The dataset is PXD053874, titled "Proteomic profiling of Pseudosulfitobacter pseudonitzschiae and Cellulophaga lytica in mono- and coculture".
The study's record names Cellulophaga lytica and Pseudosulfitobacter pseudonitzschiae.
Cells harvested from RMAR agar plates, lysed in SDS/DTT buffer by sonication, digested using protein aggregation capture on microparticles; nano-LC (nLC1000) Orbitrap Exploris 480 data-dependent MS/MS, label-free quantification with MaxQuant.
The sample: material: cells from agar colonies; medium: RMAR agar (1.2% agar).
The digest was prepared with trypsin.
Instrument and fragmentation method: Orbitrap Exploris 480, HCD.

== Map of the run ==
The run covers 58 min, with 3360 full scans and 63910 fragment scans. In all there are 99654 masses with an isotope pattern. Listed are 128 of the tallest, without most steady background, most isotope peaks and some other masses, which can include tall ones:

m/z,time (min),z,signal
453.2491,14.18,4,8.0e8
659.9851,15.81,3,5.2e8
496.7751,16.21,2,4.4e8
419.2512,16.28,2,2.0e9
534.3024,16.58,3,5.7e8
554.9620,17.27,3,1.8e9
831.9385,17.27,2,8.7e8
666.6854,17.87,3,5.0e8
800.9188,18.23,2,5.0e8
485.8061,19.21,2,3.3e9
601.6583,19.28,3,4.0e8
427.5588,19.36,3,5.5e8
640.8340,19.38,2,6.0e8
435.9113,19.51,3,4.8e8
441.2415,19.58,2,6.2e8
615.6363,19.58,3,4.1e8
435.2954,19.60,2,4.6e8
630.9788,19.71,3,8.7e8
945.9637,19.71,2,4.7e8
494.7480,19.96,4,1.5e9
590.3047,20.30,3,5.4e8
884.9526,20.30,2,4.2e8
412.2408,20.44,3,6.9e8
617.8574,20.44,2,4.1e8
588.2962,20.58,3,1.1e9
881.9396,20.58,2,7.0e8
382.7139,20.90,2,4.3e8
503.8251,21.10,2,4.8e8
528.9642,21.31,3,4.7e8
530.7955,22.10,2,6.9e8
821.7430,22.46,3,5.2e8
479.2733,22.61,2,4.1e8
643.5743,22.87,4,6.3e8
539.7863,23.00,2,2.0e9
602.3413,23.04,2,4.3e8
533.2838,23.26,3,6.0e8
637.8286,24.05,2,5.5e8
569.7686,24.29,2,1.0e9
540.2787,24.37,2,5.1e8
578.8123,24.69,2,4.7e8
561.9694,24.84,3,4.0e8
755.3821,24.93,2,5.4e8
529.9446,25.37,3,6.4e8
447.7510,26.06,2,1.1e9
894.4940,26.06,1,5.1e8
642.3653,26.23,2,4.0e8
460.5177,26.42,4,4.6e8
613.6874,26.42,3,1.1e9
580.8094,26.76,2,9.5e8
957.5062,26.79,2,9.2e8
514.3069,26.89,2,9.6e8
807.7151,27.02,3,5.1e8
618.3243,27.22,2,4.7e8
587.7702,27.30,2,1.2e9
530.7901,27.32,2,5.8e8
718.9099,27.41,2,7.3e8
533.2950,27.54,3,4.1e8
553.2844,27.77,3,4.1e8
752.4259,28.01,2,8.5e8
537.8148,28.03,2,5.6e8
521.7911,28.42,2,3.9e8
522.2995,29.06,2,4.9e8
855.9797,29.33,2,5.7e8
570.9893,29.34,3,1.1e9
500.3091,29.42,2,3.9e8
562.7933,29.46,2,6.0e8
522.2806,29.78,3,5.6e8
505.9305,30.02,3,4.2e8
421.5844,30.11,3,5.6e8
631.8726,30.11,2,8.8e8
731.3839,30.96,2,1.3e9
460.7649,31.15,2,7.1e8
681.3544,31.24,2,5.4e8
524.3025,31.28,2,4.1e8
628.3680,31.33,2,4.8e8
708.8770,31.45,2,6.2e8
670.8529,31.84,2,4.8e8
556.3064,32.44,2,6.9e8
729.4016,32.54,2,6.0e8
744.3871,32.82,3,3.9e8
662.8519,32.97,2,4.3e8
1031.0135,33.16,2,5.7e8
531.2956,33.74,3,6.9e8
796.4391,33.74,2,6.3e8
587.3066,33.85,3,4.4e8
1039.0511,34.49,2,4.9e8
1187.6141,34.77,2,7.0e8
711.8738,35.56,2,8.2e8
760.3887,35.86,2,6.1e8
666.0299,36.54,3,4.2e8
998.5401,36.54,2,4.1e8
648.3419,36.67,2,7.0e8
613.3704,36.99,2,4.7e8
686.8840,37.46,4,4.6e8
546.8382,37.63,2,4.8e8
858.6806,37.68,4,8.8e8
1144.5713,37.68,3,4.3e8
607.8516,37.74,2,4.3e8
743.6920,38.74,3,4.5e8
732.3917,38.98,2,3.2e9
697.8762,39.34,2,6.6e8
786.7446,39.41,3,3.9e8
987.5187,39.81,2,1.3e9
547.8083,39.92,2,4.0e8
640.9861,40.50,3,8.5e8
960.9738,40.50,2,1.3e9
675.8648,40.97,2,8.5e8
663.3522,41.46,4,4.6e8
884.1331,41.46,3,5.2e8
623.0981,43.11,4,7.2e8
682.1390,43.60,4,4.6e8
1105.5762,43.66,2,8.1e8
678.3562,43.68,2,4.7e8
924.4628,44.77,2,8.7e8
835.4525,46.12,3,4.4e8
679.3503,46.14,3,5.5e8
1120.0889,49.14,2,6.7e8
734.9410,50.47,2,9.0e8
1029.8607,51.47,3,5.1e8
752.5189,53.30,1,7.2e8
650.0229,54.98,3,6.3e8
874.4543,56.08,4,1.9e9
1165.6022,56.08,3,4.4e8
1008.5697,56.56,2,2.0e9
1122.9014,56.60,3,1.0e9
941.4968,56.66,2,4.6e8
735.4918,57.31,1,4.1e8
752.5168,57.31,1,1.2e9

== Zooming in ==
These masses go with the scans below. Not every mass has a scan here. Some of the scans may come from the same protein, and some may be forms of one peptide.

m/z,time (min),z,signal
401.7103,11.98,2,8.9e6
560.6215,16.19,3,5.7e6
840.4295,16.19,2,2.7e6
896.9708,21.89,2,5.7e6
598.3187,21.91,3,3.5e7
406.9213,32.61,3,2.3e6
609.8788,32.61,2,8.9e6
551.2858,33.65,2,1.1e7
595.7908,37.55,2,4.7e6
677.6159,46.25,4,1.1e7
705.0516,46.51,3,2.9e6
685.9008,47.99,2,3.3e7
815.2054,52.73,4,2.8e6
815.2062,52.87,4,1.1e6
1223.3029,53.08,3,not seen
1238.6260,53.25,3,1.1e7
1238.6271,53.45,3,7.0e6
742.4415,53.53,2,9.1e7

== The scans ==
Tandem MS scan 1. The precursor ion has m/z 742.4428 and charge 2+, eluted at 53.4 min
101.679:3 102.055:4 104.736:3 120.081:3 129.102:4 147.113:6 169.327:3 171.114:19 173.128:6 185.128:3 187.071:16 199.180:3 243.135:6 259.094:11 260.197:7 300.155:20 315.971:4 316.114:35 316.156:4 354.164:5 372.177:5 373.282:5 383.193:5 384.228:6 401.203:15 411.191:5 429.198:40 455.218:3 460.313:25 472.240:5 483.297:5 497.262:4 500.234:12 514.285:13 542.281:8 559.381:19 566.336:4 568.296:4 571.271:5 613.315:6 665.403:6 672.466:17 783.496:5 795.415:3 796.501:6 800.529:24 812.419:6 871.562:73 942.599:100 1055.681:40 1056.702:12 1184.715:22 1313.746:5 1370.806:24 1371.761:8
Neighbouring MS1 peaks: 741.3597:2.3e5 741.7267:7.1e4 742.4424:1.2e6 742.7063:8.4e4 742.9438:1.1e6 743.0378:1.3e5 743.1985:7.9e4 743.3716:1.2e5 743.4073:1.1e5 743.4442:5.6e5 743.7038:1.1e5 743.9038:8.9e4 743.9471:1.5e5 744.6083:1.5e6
Likeliest peptide: IGEELAAQIVSLLK (confidence 0.99)
Assigned peaks: 942.60 = y9, 871.56 = y8, 1055.68 = y10, 429.20 = b4, 316.11 = int. GEE, 460.31 = y4, 800.53 = y7, 1370.81 = y13, 1184.72 = y11, 300.16 = b3, 559.38 = y5, 171.11 = b2, 672.47 = y6, 187.07 = int. GE, 401.20 = a4, 514.29 = a5, 259.09 = int. EE, 542.28 = b5, 260.20 = y2, 613.32 = b6, 243.14 = int. EL, 812.42 = b8, 147.11 = y1, 354.16 = int. EEL-18, 372.18 = int. EEL, 373.28 = y3, 411.19 = b4-18, 783.50 = y7-17, 102.06 = Imm-E, 129.10 = y1-18, 185.13 = int. LA

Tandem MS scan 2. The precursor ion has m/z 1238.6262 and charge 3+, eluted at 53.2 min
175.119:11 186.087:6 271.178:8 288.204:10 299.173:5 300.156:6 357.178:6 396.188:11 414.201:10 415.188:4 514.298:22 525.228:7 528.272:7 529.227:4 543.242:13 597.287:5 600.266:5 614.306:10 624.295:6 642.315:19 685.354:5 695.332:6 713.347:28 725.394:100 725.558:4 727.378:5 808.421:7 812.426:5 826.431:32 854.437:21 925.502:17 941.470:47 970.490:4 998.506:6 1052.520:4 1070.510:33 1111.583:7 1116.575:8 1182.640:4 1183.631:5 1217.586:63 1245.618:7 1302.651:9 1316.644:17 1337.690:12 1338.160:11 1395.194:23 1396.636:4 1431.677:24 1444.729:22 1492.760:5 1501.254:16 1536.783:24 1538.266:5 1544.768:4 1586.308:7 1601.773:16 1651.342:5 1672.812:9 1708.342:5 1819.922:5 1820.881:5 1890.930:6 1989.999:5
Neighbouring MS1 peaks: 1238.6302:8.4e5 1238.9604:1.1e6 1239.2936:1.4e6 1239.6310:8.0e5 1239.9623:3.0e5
Likeliest peptide: GGALDEVALVDALEENKVAFAGLDVFESEPNPEIR (confidence 0.99)
Assigned peaks: 725.39 = y6, 1217.59 = y10, 941.47 = y8, 1070.51 = y9, 826.43 = b9, 713.35 = b8, 1536.78 = y28^2, 1431.68 = y12, 1395.19 = y25^2, 1444.73 = y26^2, 514.30 = y4, 854.44 = y7, 642.32 = b7, 925.50 = b10, 1316.64 = y11, 1501.25 = y27^2, 1601.77 = y14, 543.24 = b6, 1337.69 = y24^2, 175.12 = y1, 396.19 = b5-18, 414.20 = b5, 288.20 = y2, 1672.81 = y15, 271.18 = y2-17, 1116.58 = y20^2, 1586.31 = y29^2, 1111.58 = b12, 525.23 = b6-18, 1245.62 = y22^2, 808.42 = b9-18, 186.09 = b3, 624.30 = b7-18, 357.18 = int. GALD, 1890.93 = y17, 695.33 = b8-18, 300.16 = int. ALD, 685.35 = a8, 1819.92 = y16, 299.17 = b4, 1708.34 = y31^2, 1492.76 = y27-17^2, 1990.00 = y18, 1544.77 = y13, 1052.52 = y9-18

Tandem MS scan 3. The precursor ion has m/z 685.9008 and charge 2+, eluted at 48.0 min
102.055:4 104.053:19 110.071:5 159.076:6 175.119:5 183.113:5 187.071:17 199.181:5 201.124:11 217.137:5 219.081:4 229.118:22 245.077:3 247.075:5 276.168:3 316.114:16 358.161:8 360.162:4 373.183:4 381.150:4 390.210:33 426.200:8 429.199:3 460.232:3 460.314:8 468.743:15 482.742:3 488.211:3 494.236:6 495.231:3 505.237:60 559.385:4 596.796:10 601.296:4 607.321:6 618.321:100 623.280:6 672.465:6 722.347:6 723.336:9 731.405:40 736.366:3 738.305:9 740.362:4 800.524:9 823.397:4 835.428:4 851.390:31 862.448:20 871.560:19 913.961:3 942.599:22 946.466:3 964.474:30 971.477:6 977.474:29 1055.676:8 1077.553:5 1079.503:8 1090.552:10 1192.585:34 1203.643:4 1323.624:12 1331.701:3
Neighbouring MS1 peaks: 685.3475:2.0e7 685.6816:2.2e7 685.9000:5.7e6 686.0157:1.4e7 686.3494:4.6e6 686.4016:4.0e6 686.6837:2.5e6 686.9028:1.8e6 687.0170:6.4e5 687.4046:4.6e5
Compared with scan 1, the neutral mass is about 113.08 Da lighter. The peaks in common include that scan's y4, y5, y6, y7, y8, y9 and y10. Shifted by that mass: scan 1's b3 to 187.07 (b2 here), b4 to 316.11 (b3 here), b5 to 429.20 (b4 here).
Likeliest peptide: GEELAAQIVSLLK (confidence 0.99)
Assigned peaks: 942.60 = y9, 871.56 = y8, 187.07 = b2, 316.11 = b3, 800.52 = y7, 460.31 = y4, 1055.68 = y10, 159.08 = a2, 672.47 = y6, 559.39 = y5, 102.06 = Imm-E, 429.20 = b4

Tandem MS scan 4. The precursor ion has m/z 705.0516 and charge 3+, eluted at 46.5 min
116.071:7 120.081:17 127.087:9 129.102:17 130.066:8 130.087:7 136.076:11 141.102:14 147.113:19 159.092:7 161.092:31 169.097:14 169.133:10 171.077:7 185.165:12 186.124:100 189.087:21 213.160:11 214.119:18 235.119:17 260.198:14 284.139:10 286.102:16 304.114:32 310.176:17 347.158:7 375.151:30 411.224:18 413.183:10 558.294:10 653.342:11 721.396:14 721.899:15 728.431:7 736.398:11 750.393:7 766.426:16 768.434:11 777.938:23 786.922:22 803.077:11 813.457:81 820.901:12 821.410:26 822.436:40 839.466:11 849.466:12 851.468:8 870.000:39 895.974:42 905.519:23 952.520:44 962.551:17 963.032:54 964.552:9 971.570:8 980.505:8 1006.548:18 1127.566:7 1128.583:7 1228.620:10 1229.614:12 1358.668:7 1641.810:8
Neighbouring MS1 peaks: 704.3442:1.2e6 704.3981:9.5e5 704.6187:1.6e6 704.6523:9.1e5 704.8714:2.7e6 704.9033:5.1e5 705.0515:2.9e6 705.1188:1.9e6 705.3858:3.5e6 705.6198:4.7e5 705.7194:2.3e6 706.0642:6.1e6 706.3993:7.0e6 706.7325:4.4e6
Likeliest peptide: TSDAIALALRFDAPIFTYK (confidence 0.99)
Assigned peaks: 813.46 = y14^2, 963.03 = y17^2, 822.44 = y7-17, 870.00 = y15^2, 304.11 = b3, 161.09 = a2, 375.15 = b4, 777.94 = y13^2, 905.52 = y16^2, 189.09 = b2, 147.11 = y1, 1006.55 = y18^2, 411.22 = y3, 120.08 = Imm-F, 129.10 = y1-18, 310.18 = y2, 286.10 = b3-18, 721.90 = y12^2 M+1, 721.40 = y12^2, 141.10 = int. AP-28, 169.10 = int. AP, 136.08 = Imm-Y, 839.47 = y7, 768.43 = y6, 558.29 = y4, 130.09 = y1-17, 347.16 = a4, 171.08 = b2-18

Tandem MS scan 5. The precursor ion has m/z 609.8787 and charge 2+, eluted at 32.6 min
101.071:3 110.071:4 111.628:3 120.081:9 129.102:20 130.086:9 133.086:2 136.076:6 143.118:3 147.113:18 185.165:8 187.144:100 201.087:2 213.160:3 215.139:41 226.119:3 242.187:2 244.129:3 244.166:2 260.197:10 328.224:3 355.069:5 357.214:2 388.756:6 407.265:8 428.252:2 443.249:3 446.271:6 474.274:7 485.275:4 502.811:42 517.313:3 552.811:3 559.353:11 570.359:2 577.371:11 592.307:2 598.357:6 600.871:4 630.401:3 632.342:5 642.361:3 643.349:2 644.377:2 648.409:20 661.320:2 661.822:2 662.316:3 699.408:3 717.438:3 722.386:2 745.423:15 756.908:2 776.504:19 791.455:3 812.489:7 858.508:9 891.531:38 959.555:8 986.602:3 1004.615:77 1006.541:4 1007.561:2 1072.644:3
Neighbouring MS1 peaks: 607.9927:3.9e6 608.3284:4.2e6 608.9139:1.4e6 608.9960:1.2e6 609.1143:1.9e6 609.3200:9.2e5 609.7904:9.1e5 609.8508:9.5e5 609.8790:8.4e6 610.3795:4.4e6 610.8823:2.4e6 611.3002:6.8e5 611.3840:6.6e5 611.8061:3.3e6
Likeliest peptide: TILDKAGIFLK (confidence 0.99)
Assigned peaks: 187.14 = a2, 1004.62 = y9, 502.81 = y9^2, 215.14 = b2, 891.53 = y8, 129.10 = y1-18, 648.41 = y6, 776.50 = y7, 147.11 = y1, 577.37 = y5, 559.35 = y10^2, 260.20 = y2, 120.08 = Imm-F, 130.09 = y1-17, 407.27 = y3, 959.56 = b9, 812.49 = b8, 388.76 = y7^2, 446.27 = y8^2, 600.87 = prec-18^2, 1072.64 = b10, 986.60 = y9-18, 328.22 = b3, 443.25 = b4, 699.41 = b7, 244.13 = int. DK, 428.25 = int. LDKA, 242.19 = y2-18, 357.21 = int. LDK

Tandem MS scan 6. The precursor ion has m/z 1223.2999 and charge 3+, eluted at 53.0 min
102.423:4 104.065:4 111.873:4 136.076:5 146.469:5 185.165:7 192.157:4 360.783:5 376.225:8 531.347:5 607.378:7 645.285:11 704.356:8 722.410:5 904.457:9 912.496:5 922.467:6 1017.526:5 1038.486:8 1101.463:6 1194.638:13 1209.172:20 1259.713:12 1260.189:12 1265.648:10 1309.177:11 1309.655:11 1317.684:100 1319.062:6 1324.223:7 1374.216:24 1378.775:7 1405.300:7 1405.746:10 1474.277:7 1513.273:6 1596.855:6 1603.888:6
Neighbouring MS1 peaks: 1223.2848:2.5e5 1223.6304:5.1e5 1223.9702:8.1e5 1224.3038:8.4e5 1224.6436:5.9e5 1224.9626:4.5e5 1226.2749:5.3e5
Likeliest peptide: none found

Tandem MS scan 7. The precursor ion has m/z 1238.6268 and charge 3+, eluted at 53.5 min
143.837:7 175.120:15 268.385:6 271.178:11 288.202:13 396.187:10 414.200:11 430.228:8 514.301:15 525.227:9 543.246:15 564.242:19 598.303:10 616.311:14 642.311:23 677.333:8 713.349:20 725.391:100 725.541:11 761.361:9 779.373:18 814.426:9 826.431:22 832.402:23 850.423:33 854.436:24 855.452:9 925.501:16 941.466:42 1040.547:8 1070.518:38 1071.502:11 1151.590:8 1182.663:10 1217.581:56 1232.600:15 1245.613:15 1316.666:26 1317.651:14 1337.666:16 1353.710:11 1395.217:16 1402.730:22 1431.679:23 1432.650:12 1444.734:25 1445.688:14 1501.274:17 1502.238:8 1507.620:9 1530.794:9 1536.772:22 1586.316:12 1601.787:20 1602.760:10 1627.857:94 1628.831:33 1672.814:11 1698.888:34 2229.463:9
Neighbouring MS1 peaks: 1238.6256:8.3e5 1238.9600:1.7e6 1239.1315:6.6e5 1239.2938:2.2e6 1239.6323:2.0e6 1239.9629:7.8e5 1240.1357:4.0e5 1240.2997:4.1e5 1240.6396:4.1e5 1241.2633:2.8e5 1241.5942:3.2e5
The same precursor as scan 2 and at about the same time. The peaks in common include that scan's y14, y15, y22^2, y24^2, y26^2, y27^2, y28^2 and y29^2.
Likeliest peptide: GGALDEVALVDALEENKVAFAGLDVFESEPNPEIR (confidence 0.99)
Assigned peaks: 725.39 = y6, 1217.58 = y10, 941.47 = y8, 1070.52 = y9, 1316.67 = y11, 1444.73 = y26^2, 854.44 = y7, 642.31 = b7, 1431.68 = y12, 826.43 = b9, 1536.77 = y28^2, 1601.79 = y14, 713.35 = b8, 1501.27 = y27^2, 925.50 = b10, 1337.67 = y24^2, 1232.60 = prec-18^3, 1245.61 = y22^2, 514.30 = y4, 543.25 = b6, 175.12 = y1, 288.20 = y2, 1586.32 = y29^2, 271.18 = y2-17, 414.20 = b5, 1672.81 = y15, 1353.71 = b14, 396.19 = b5-18, 525.23 = b6-18

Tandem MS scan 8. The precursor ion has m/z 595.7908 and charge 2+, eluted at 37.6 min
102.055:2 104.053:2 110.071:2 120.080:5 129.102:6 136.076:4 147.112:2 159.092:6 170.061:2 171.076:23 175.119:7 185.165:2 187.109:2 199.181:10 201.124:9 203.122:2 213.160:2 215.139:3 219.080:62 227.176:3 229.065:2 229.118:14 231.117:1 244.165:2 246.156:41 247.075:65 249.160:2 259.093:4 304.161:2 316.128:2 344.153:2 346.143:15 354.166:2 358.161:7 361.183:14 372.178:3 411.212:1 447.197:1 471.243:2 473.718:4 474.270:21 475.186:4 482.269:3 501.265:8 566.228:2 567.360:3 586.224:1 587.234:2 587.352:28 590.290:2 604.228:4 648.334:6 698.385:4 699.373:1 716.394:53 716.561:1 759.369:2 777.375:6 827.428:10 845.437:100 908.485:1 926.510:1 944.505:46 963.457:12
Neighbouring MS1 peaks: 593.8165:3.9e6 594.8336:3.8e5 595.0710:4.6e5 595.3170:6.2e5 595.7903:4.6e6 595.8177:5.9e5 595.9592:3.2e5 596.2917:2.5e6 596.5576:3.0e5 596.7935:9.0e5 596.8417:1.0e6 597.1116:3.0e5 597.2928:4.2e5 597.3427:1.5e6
Likeliest peptide: DMVEEIIDAR (confidence 0.99)
Assigned peaks: 845.44 = y7, 247.08 = b2, 219.08 = a2, 716.39 = y6, 944.51 = y8, 246.16 = y2, 587.35 = y5, 474.27 = y4, 346.14 = b3, 229.12 = int. VE, 361.18 = y3, 827.43 = y7-18, 199.18 = int. II-28, 201.12 = int. VE-28, 358.16 = int. VEE, 175.12 = y1, 475.19 = b4, 604.23 = b5, 698.39 = y6-18, 259.09 = int. EE, 372.18 = int. EEI, 227.18 = int. II, 203.12 = int. MV-28, 471.24 = int. VEEI, 104.05 = Imm-M, 344.15 = y3-17, 229.07 = b2-18, 354.17 = int. EEI-18, 102.06 = Imm-E, 231.12 = int. MV, 699.37 = y6-17

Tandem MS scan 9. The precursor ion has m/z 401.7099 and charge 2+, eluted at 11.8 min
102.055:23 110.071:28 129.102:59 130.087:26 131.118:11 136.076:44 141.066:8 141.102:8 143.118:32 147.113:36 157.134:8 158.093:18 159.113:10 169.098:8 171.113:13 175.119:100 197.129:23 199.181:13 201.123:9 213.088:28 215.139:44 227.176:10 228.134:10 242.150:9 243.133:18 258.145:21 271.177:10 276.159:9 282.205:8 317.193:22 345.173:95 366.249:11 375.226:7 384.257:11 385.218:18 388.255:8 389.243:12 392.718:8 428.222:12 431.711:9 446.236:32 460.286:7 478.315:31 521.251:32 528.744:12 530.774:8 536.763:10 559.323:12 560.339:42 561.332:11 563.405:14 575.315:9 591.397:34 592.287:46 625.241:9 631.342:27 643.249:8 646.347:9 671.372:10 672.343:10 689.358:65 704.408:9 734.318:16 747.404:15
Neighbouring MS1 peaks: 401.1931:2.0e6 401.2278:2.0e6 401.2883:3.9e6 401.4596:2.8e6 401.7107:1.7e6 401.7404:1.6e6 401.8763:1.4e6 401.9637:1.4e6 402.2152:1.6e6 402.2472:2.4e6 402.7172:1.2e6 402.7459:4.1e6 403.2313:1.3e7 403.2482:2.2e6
Likeliest peptide: unknown

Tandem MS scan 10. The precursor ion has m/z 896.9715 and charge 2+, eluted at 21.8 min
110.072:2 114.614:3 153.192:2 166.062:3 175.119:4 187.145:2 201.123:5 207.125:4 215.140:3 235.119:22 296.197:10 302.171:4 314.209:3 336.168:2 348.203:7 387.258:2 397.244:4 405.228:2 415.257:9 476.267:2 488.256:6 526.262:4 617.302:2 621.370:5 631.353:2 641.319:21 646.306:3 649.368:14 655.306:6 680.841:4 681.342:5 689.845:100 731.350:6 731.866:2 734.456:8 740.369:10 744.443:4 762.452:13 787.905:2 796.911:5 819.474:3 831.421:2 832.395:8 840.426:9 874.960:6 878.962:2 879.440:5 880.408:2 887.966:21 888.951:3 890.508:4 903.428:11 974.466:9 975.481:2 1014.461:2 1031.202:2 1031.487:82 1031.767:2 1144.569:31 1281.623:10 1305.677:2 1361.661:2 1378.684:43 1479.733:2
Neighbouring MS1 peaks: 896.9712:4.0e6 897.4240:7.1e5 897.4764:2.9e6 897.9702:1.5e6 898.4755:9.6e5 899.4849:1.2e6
Likeliest peptide: ISLTPHIGAATNEAQNR (confidence 0.99)
Assigned peaks: 689.85 = y13^2, 1031.49 = y10, 1378.68 = y13, 1144.57 = y11, 235.12 = int. PH, 641.32 = y12^2, 887.97 = prec-18^2, 649.37 = b6, 762.45 = b7, 903.43 = y8, 296.20 = b3-18, 740.37 = y14^2, 1281.62 = y12, 840.43 = y16^2, 415.26 = b4, 974.47 = y9, 734.46 = a7, 832.40 = y7, 348.20 = int. PHI, 488.26 = y4, 731.35 = y6, 201.12 = b2, 796.91 = y15^2, 621.37 = a6, 681.34 = y13-18^2 M+1, 680.84 = y13-18^2, 397.24 = b4-18, 744.44 = b7-18, 207.13 = int. PH-28, 175.12 = y1, 302.17 = int. SLT, 890.51 = b9, 314.21 = b3, 819.47 = b8, 215.14 = int. LT, 110.07 = Imm-H, 1479.73 = y14, 1014.46 = y10-17, 1361.66 = y13-17, 1305.68 = b13, 787.91 = y15-18^2, 617.30 = y5, 831.42 = y16-18^2, 336.17 = int. TPH, 631.35 = b6-18, 405.23 = int. PHIG, 387.26 = a4, 187.15 = int. LT-28

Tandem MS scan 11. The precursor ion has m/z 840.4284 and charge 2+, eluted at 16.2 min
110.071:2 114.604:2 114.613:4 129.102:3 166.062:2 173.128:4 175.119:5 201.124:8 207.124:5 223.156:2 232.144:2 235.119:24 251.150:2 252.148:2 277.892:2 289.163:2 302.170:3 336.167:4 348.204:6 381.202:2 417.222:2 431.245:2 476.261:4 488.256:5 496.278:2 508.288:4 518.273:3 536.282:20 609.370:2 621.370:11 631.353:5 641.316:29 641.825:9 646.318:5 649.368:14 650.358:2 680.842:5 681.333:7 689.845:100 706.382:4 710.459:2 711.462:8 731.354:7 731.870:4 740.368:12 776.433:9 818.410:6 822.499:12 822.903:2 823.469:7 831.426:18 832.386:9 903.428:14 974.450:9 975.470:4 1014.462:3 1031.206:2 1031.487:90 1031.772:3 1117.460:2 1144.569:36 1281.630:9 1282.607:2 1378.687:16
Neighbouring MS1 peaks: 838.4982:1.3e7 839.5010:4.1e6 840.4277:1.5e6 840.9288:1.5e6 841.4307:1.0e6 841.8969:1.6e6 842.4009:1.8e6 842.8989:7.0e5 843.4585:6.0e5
Against scan 10, the neutral mass is about 113.09 Da lighter. Shared peaks include scan 10's y9, y10, y11, y12, y12^2, y13, y13^2 and y14^2. Shifted by that mass: that scan's b3 to 201.12 (b2 here), b4 to 302.17 (b3 here), b6 to 536.28 (b5 here), b7 to 649.37 (b6 here), b8 to 706.38 (b7 here).
Likeliest peptide: SLTPHIGAATNEAQNR (confidence 0.99)
Assigned peaks: 689.85 = y13^2, 1031.49 = y10, 1144.57 = y11, 641.32 = y12^2, 235.12 = int. PH, 536.28 = b5, 831.43 = prec-18^2, 1378.69 = y13, 649.37 = b6, 903.43 = y8, 740.37 = y14^2, 621.37 = a6, 974.45 = y9, 832.39 = y7, 1281.63 = y12, 201.12 = b2, 731.35 = y6, 681.33 = y13-17^2, 348.20 = int. PHI, 631.35 = b6-18, 175.12 = y1, 207.12 = int. PH-28, 680.84 = y13-18^2, 488.26 = y4, 336.17 = int. TPH, 173.13 = a2, 508.29 = a5, 706.38 = b7, 476.26 = int. PHIGA, 1014.46 = y10-17, 302.17 = b3, 518.27 = b5-18, 251.15 = int. HI, 223.16 = int. HI-28, 110.07 = Imm-H, 417.22 = y3, 289.16 = y2

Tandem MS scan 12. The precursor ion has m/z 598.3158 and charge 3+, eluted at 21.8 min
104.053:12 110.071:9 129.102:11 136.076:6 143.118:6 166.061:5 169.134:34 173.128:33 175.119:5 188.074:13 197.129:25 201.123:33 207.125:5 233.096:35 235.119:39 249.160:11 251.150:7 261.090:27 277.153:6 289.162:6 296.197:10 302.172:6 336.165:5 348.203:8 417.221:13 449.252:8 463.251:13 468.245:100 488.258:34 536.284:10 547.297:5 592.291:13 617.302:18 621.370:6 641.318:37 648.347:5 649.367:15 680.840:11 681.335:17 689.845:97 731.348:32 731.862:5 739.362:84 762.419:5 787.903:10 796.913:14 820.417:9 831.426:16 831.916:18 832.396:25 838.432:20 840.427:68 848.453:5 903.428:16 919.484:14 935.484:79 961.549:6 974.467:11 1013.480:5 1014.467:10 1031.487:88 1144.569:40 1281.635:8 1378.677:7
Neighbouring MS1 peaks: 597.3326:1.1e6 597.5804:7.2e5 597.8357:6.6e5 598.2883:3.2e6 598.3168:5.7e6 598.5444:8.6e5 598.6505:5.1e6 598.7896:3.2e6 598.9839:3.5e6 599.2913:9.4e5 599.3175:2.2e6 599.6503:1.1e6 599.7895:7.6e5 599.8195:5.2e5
Same neutral mass as scan 10, in a different charge state and at about the same time. Shared peaks include that scan's y10, y11, y12, y12^2, y13, y13^2, y15^2 and y16^2.
Likeliest peptide: ISLTPHIGAATNEAQNR (confidence 0.99)
Assigned peaks: 689.85 = y13^2, 1031.49 = y10, 840.43 = y16^2, 1144.57 = y11, 235.12 = int. PH, 641.32 = y12^2, 488.26 = y4, 173.13 = a2, 201.12 = b2, 731.35 = y6, 832.40 = y7, 617.30 = y5, 831.92 = y16-17^2, 681.34 = y13-17^2, 831.43 = y16-18^2, 903.43 = y8, 649.37 = b6, 796.91 = y15^2, 417.22 = y3, 974.47 = y9, 680.84 = y13-18^2, 1014.47 = y10-17, 787.90 = y15-18^2, 296.20 = b3-18, 110.07 = Imm-H, 449.25 = int. LTPH, 348.20 = int. PHI, 1281.64 = y12, 251.15 = int. HI, 1378.68 = y13, 961.55 = b10, 302.17 = int. SLT, 289.16 = y2, 621.37 = a6, 547.30 = int. PHIGAA, 207.13 = int. PH-28, 731.86 = y14-17^2, 336.17 = int. TPH, 175.12 = y1, 1013.48 = y10-18

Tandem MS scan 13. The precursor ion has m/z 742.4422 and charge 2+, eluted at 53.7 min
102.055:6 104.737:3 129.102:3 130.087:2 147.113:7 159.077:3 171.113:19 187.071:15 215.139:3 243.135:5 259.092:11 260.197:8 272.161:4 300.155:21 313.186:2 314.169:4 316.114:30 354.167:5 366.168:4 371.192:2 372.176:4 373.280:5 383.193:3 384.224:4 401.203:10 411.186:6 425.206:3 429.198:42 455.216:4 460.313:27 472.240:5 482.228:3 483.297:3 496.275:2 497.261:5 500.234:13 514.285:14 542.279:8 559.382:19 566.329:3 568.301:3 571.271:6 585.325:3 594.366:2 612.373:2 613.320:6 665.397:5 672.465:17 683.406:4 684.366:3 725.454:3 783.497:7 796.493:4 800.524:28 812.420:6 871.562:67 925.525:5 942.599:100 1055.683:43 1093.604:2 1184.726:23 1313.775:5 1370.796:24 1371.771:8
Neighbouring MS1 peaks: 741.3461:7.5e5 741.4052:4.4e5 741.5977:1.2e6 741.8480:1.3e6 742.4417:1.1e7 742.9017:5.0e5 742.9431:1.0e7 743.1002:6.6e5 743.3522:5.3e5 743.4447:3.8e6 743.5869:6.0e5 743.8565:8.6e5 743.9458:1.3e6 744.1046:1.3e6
The same precursor as scan 1 and at about the same time. Shared peaks include scan 1's y5, y6, y7, y8, y9, y10, y11 and y13.
Likeliest peptide: IGEELAAQIVSLLK (confidence 0.99)
Assigned peaks: 942.60 = y9, 871.56 = y8, 1055.68 = y10, 429.20 = b4, 316.11 = int. GEE, 800.52 = y7, 460.31 = y4, 1370.80 = y13, 1184.73 = y11, 300.16 = b3, 559.38 = y5, 171.11 = b2, 672.47 = y6, 187.07 = int. GE, 514.29 = a5, 259.09 = int. EE, 401.20 = a4, 542.28 = b5, 260.20 = y2, 147.11 = y1, 783.50 = y7-17, 411.19 = b4-18, 613.32 = b6, 812.42 = b8, 102.06 = Imm-E, 354.17 = int. EEL-18, 373.28 = y3, 243.14 = int. EL, 1313.78 = y12, 384.22 = int. LAAQ, 314.17 = int. ELA, 272.16 = a3, 372.18 = int. EEL, 159.08 = int. GE-28, 585.33 = a6, 129.10 = y1-18, 215.14 = int. EL-28, 130.09 = y1-17, 313.19 = int. AQI

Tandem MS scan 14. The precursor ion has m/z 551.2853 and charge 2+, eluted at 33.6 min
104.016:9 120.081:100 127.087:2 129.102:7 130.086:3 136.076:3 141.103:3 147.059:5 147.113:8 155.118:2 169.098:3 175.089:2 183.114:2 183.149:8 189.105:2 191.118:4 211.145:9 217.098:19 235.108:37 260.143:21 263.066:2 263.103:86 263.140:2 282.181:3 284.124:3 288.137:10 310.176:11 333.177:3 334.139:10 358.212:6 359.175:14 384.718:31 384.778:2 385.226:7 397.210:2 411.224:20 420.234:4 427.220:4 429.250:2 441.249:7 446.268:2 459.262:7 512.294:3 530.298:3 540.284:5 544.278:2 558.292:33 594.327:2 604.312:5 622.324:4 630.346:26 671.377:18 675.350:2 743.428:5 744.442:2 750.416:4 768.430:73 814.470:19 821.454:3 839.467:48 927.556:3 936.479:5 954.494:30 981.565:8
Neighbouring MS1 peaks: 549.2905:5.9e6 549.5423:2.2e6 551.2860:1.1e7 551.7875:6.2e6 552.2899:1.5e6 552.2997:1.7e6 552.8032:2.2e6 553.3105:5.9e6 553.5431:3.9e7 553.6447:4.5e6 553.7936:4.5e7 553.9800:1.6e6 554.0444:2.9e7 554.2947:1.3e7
Against scan 4, this peptide measures about 1011.58 Da lighter. Shared peaks include scan 4's y1, y2, y3, y4, y6 and y7.
Likeliest peptide: FDAPIFTYK (confidence 0.99)
Assigned peaks: 120.08 = Imm-F, 263.10 = b2, 768.43 = y6, 839.47 = y7, 235.11 = a2, 558.29 = y4, 384.72 = y6^2, 954.49 = y8, 411.22 = y3, 671.38 = y5, 310.18 = y2, 334.14 = b3, 211.15 = int. PI, 183.15 = int. PI-28, 147.11 = y1, 129.10 = y1-18, 459.26 = int. PIFT, 358.21 = int. PIF, 936.48 = y8-18, 540.28 = y4-18, 420.23 = y7^2, 750.42 = y6-18, 622.32 = int. PIFTY, 169.10 = int. AP, 136.08 = Imm-Y, 141.10 = int. AP-28, 130.09 = y1-17, 821.45 = y7-18, 284.12 = int. DAP, 282.18 = int. API, 544.28 = b5, 429.25 = int. APIF, 397.21 = int. DAPI

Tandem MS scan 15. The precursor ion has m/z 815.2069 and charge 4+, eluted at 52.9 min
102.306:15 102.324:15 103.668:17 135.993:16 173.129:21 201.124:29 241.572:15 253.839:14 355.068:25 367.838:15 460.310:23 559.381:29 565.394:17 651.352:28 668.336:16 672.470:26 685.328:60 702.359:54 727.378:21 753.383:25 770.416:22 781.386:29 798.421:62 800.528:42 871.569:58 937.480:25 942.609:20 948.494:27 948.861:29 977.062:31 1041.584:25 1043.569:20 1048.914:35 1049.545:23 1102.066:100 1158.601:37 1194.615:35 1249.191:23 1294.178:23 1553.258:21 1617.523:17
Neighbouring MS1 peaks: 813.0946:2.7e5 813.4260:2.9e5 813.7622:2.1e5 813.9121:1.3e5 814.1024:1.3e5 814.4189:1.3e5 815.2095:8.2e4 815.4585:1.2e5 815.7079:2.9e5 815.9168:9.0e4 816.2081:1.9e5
Compared with scan 1, this peptide measures about 1773.93 Da heavier. Recurring here: that scan's y4, y5, y6, y7, y8 and y9.
Likeliest peptide: ISLTPHIGAATNEAQNRIGEELAAQIVSLLK (confidence 0.90)
Assigned peaks: 1102.07 = b21^2, 871.57 = y8, 800.53 = y7, 1158.60 = b22^2, 1048.91 = y30^3, 977.06 = y18^2, 559.38 = y5, 201.12 = b2, 672.47 = y6, 1041.58 = y19^2, 460.31 = y4, 173.13 = a2, 942.61 = y9

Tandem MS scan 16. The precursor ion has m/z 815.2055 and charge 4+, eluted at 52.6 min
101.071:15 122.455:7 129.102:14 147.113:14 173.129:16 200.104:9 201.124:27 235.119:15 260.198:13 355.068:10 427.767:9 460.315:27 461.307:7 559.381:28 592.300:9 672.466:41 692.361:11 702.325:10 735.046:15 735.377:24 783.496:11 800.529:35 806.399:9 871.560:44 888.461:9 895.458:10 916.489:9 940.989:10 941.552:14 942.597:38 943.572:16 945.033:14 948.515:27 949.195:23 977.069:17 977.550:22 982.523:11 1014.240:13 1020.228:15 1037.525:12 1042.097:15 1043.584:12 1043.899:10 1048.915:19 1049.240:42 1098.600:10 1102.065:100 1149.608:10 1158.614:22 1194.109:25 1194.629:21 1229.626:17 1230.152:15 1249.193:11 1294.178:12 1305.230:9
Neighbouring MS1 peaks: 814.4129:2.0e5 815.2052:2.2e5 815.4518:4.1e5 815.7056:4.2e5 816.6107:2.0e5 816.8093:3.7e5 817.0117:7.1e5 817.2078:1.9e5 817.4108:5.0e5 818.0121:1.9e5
Same precursor as scan 15 and at about the same time. The peaks in common include that scan's y4, y5, y6, y7, y8, y9, y18^2 and y30^3.
Likeliest peptide: ISLTPHIGAATNEAQNRIGEELAAQIVSLLK (confidence 0.99)
Assigned peaks: 1102.07 = b21^2, 871.56 = y8, 672.47 = y6, 942.60 = y9, 800.53 = y7, 559.38 = y5, 460.32 = y4, 201.12 = b2, 948.52 = y27^3, 1194.11 = b23^2, 735.38 = b21^3 M+1, 1158.61 = b22^2, 1048.92 = y30^3, 1229.63 = b24^2, 977.07 = y18^2, 173.13 = a2, 735.05 = b21^3, 235.12 = int. PH, 101.07 = Imm-Q, 147.11 = y1, 941.55 = y17^2, 129.10 = y1-18, 260.20 = y2, 1037.53 = b20^2, 783.50 = y7-17, 1149.61 = b22-18^2, 1098.60 = y20^2, 1305.23 = y25^2, 592.30 = b17^3, 427.77 = y8-17^2, 200.10 = int. AQ

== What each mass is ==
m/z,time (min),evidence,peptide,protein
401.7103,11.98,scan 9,unlabelled,-
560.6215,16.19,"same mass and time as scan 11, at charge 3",SLTPHIGAATNEAQNR,Phosphoglycerate dehydrogenase (F0RCS6)
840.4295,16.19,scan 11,SLTPHIGAATNEAQNR,Phosphoglycerate dehydrogenase (F0RCS6)
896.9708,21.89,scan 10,ISLTPHIGAATNEAQNR,Phosphoglycerate dehydrogenase (F0RCS6)
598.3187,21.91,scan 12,ISLTPHIGAATNEAQNR,Phosphoglycerate dehydrogenase (F0RCS6)
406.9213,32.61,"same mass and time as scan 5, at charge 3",TILDKAGIFLK,BFN domain-containing protein (F0RD74)
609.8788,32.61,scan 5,TILDKAGIFLK,BFN domain-containing protein (F0RD74)
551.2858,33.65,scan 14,FDAPIFTYK,BFN domain-containing protein (F0RD74)
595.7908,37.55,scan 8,DMVEEIIDAR,BFN domain-containing protein (F0RD74)
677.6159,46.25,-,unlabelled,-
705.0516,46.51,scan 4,TSDAIALALRFDAPIFTYK,BFN domain-containing protein (F0RD74)
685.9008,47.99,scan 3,GEELAAQIVSLLK,Phosphoglycerate dehydrogenase (F0RCS6)
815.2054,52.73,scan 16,ISLTPHIGAATNEAQNRIGEELAAQIVSLLK,Phosphoglycerate dehydrogenase (F0RCS6)
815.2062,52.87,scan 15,ISLTPHIGAATNEAQNRIGEELAAQIVSLLK,Phosphoglycerate dehydrogenase (F0RCS6)
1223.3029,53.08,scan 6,unlabelled,-
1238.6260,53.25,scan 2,GGALDEVALVDALEENKVAFAGLDVFESEPNPEIR,Phosphoglycerate dehydrogenase (F0RCS6)
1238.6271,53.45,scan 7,GGALDEVALVDALEENKVAFAGLDVFESEPNPEIR,Phosphoglycerate dehydrogenase (F0RCS6)
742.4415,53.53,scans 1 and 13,IGEELAAQIVSLLK,Phosphoglycerate dehydrogenase (F0RCS6)

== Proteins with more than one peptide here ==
- Scans 1, 2, 3, 7, 10, 11, 12, 13, 15 and 16: 6 peptides of Phosphoglycerate dehydrogenase (Celly_2991, F0RCS6). These scans cover residues 246-280 and 287-317 of its 317 residues.
- Scans 4, 5, 8 and 14: 4 peptides of BFN domain-containing protein (Celly_1953, F0RD74). These scans cover residues 98-137 of its 210 residues.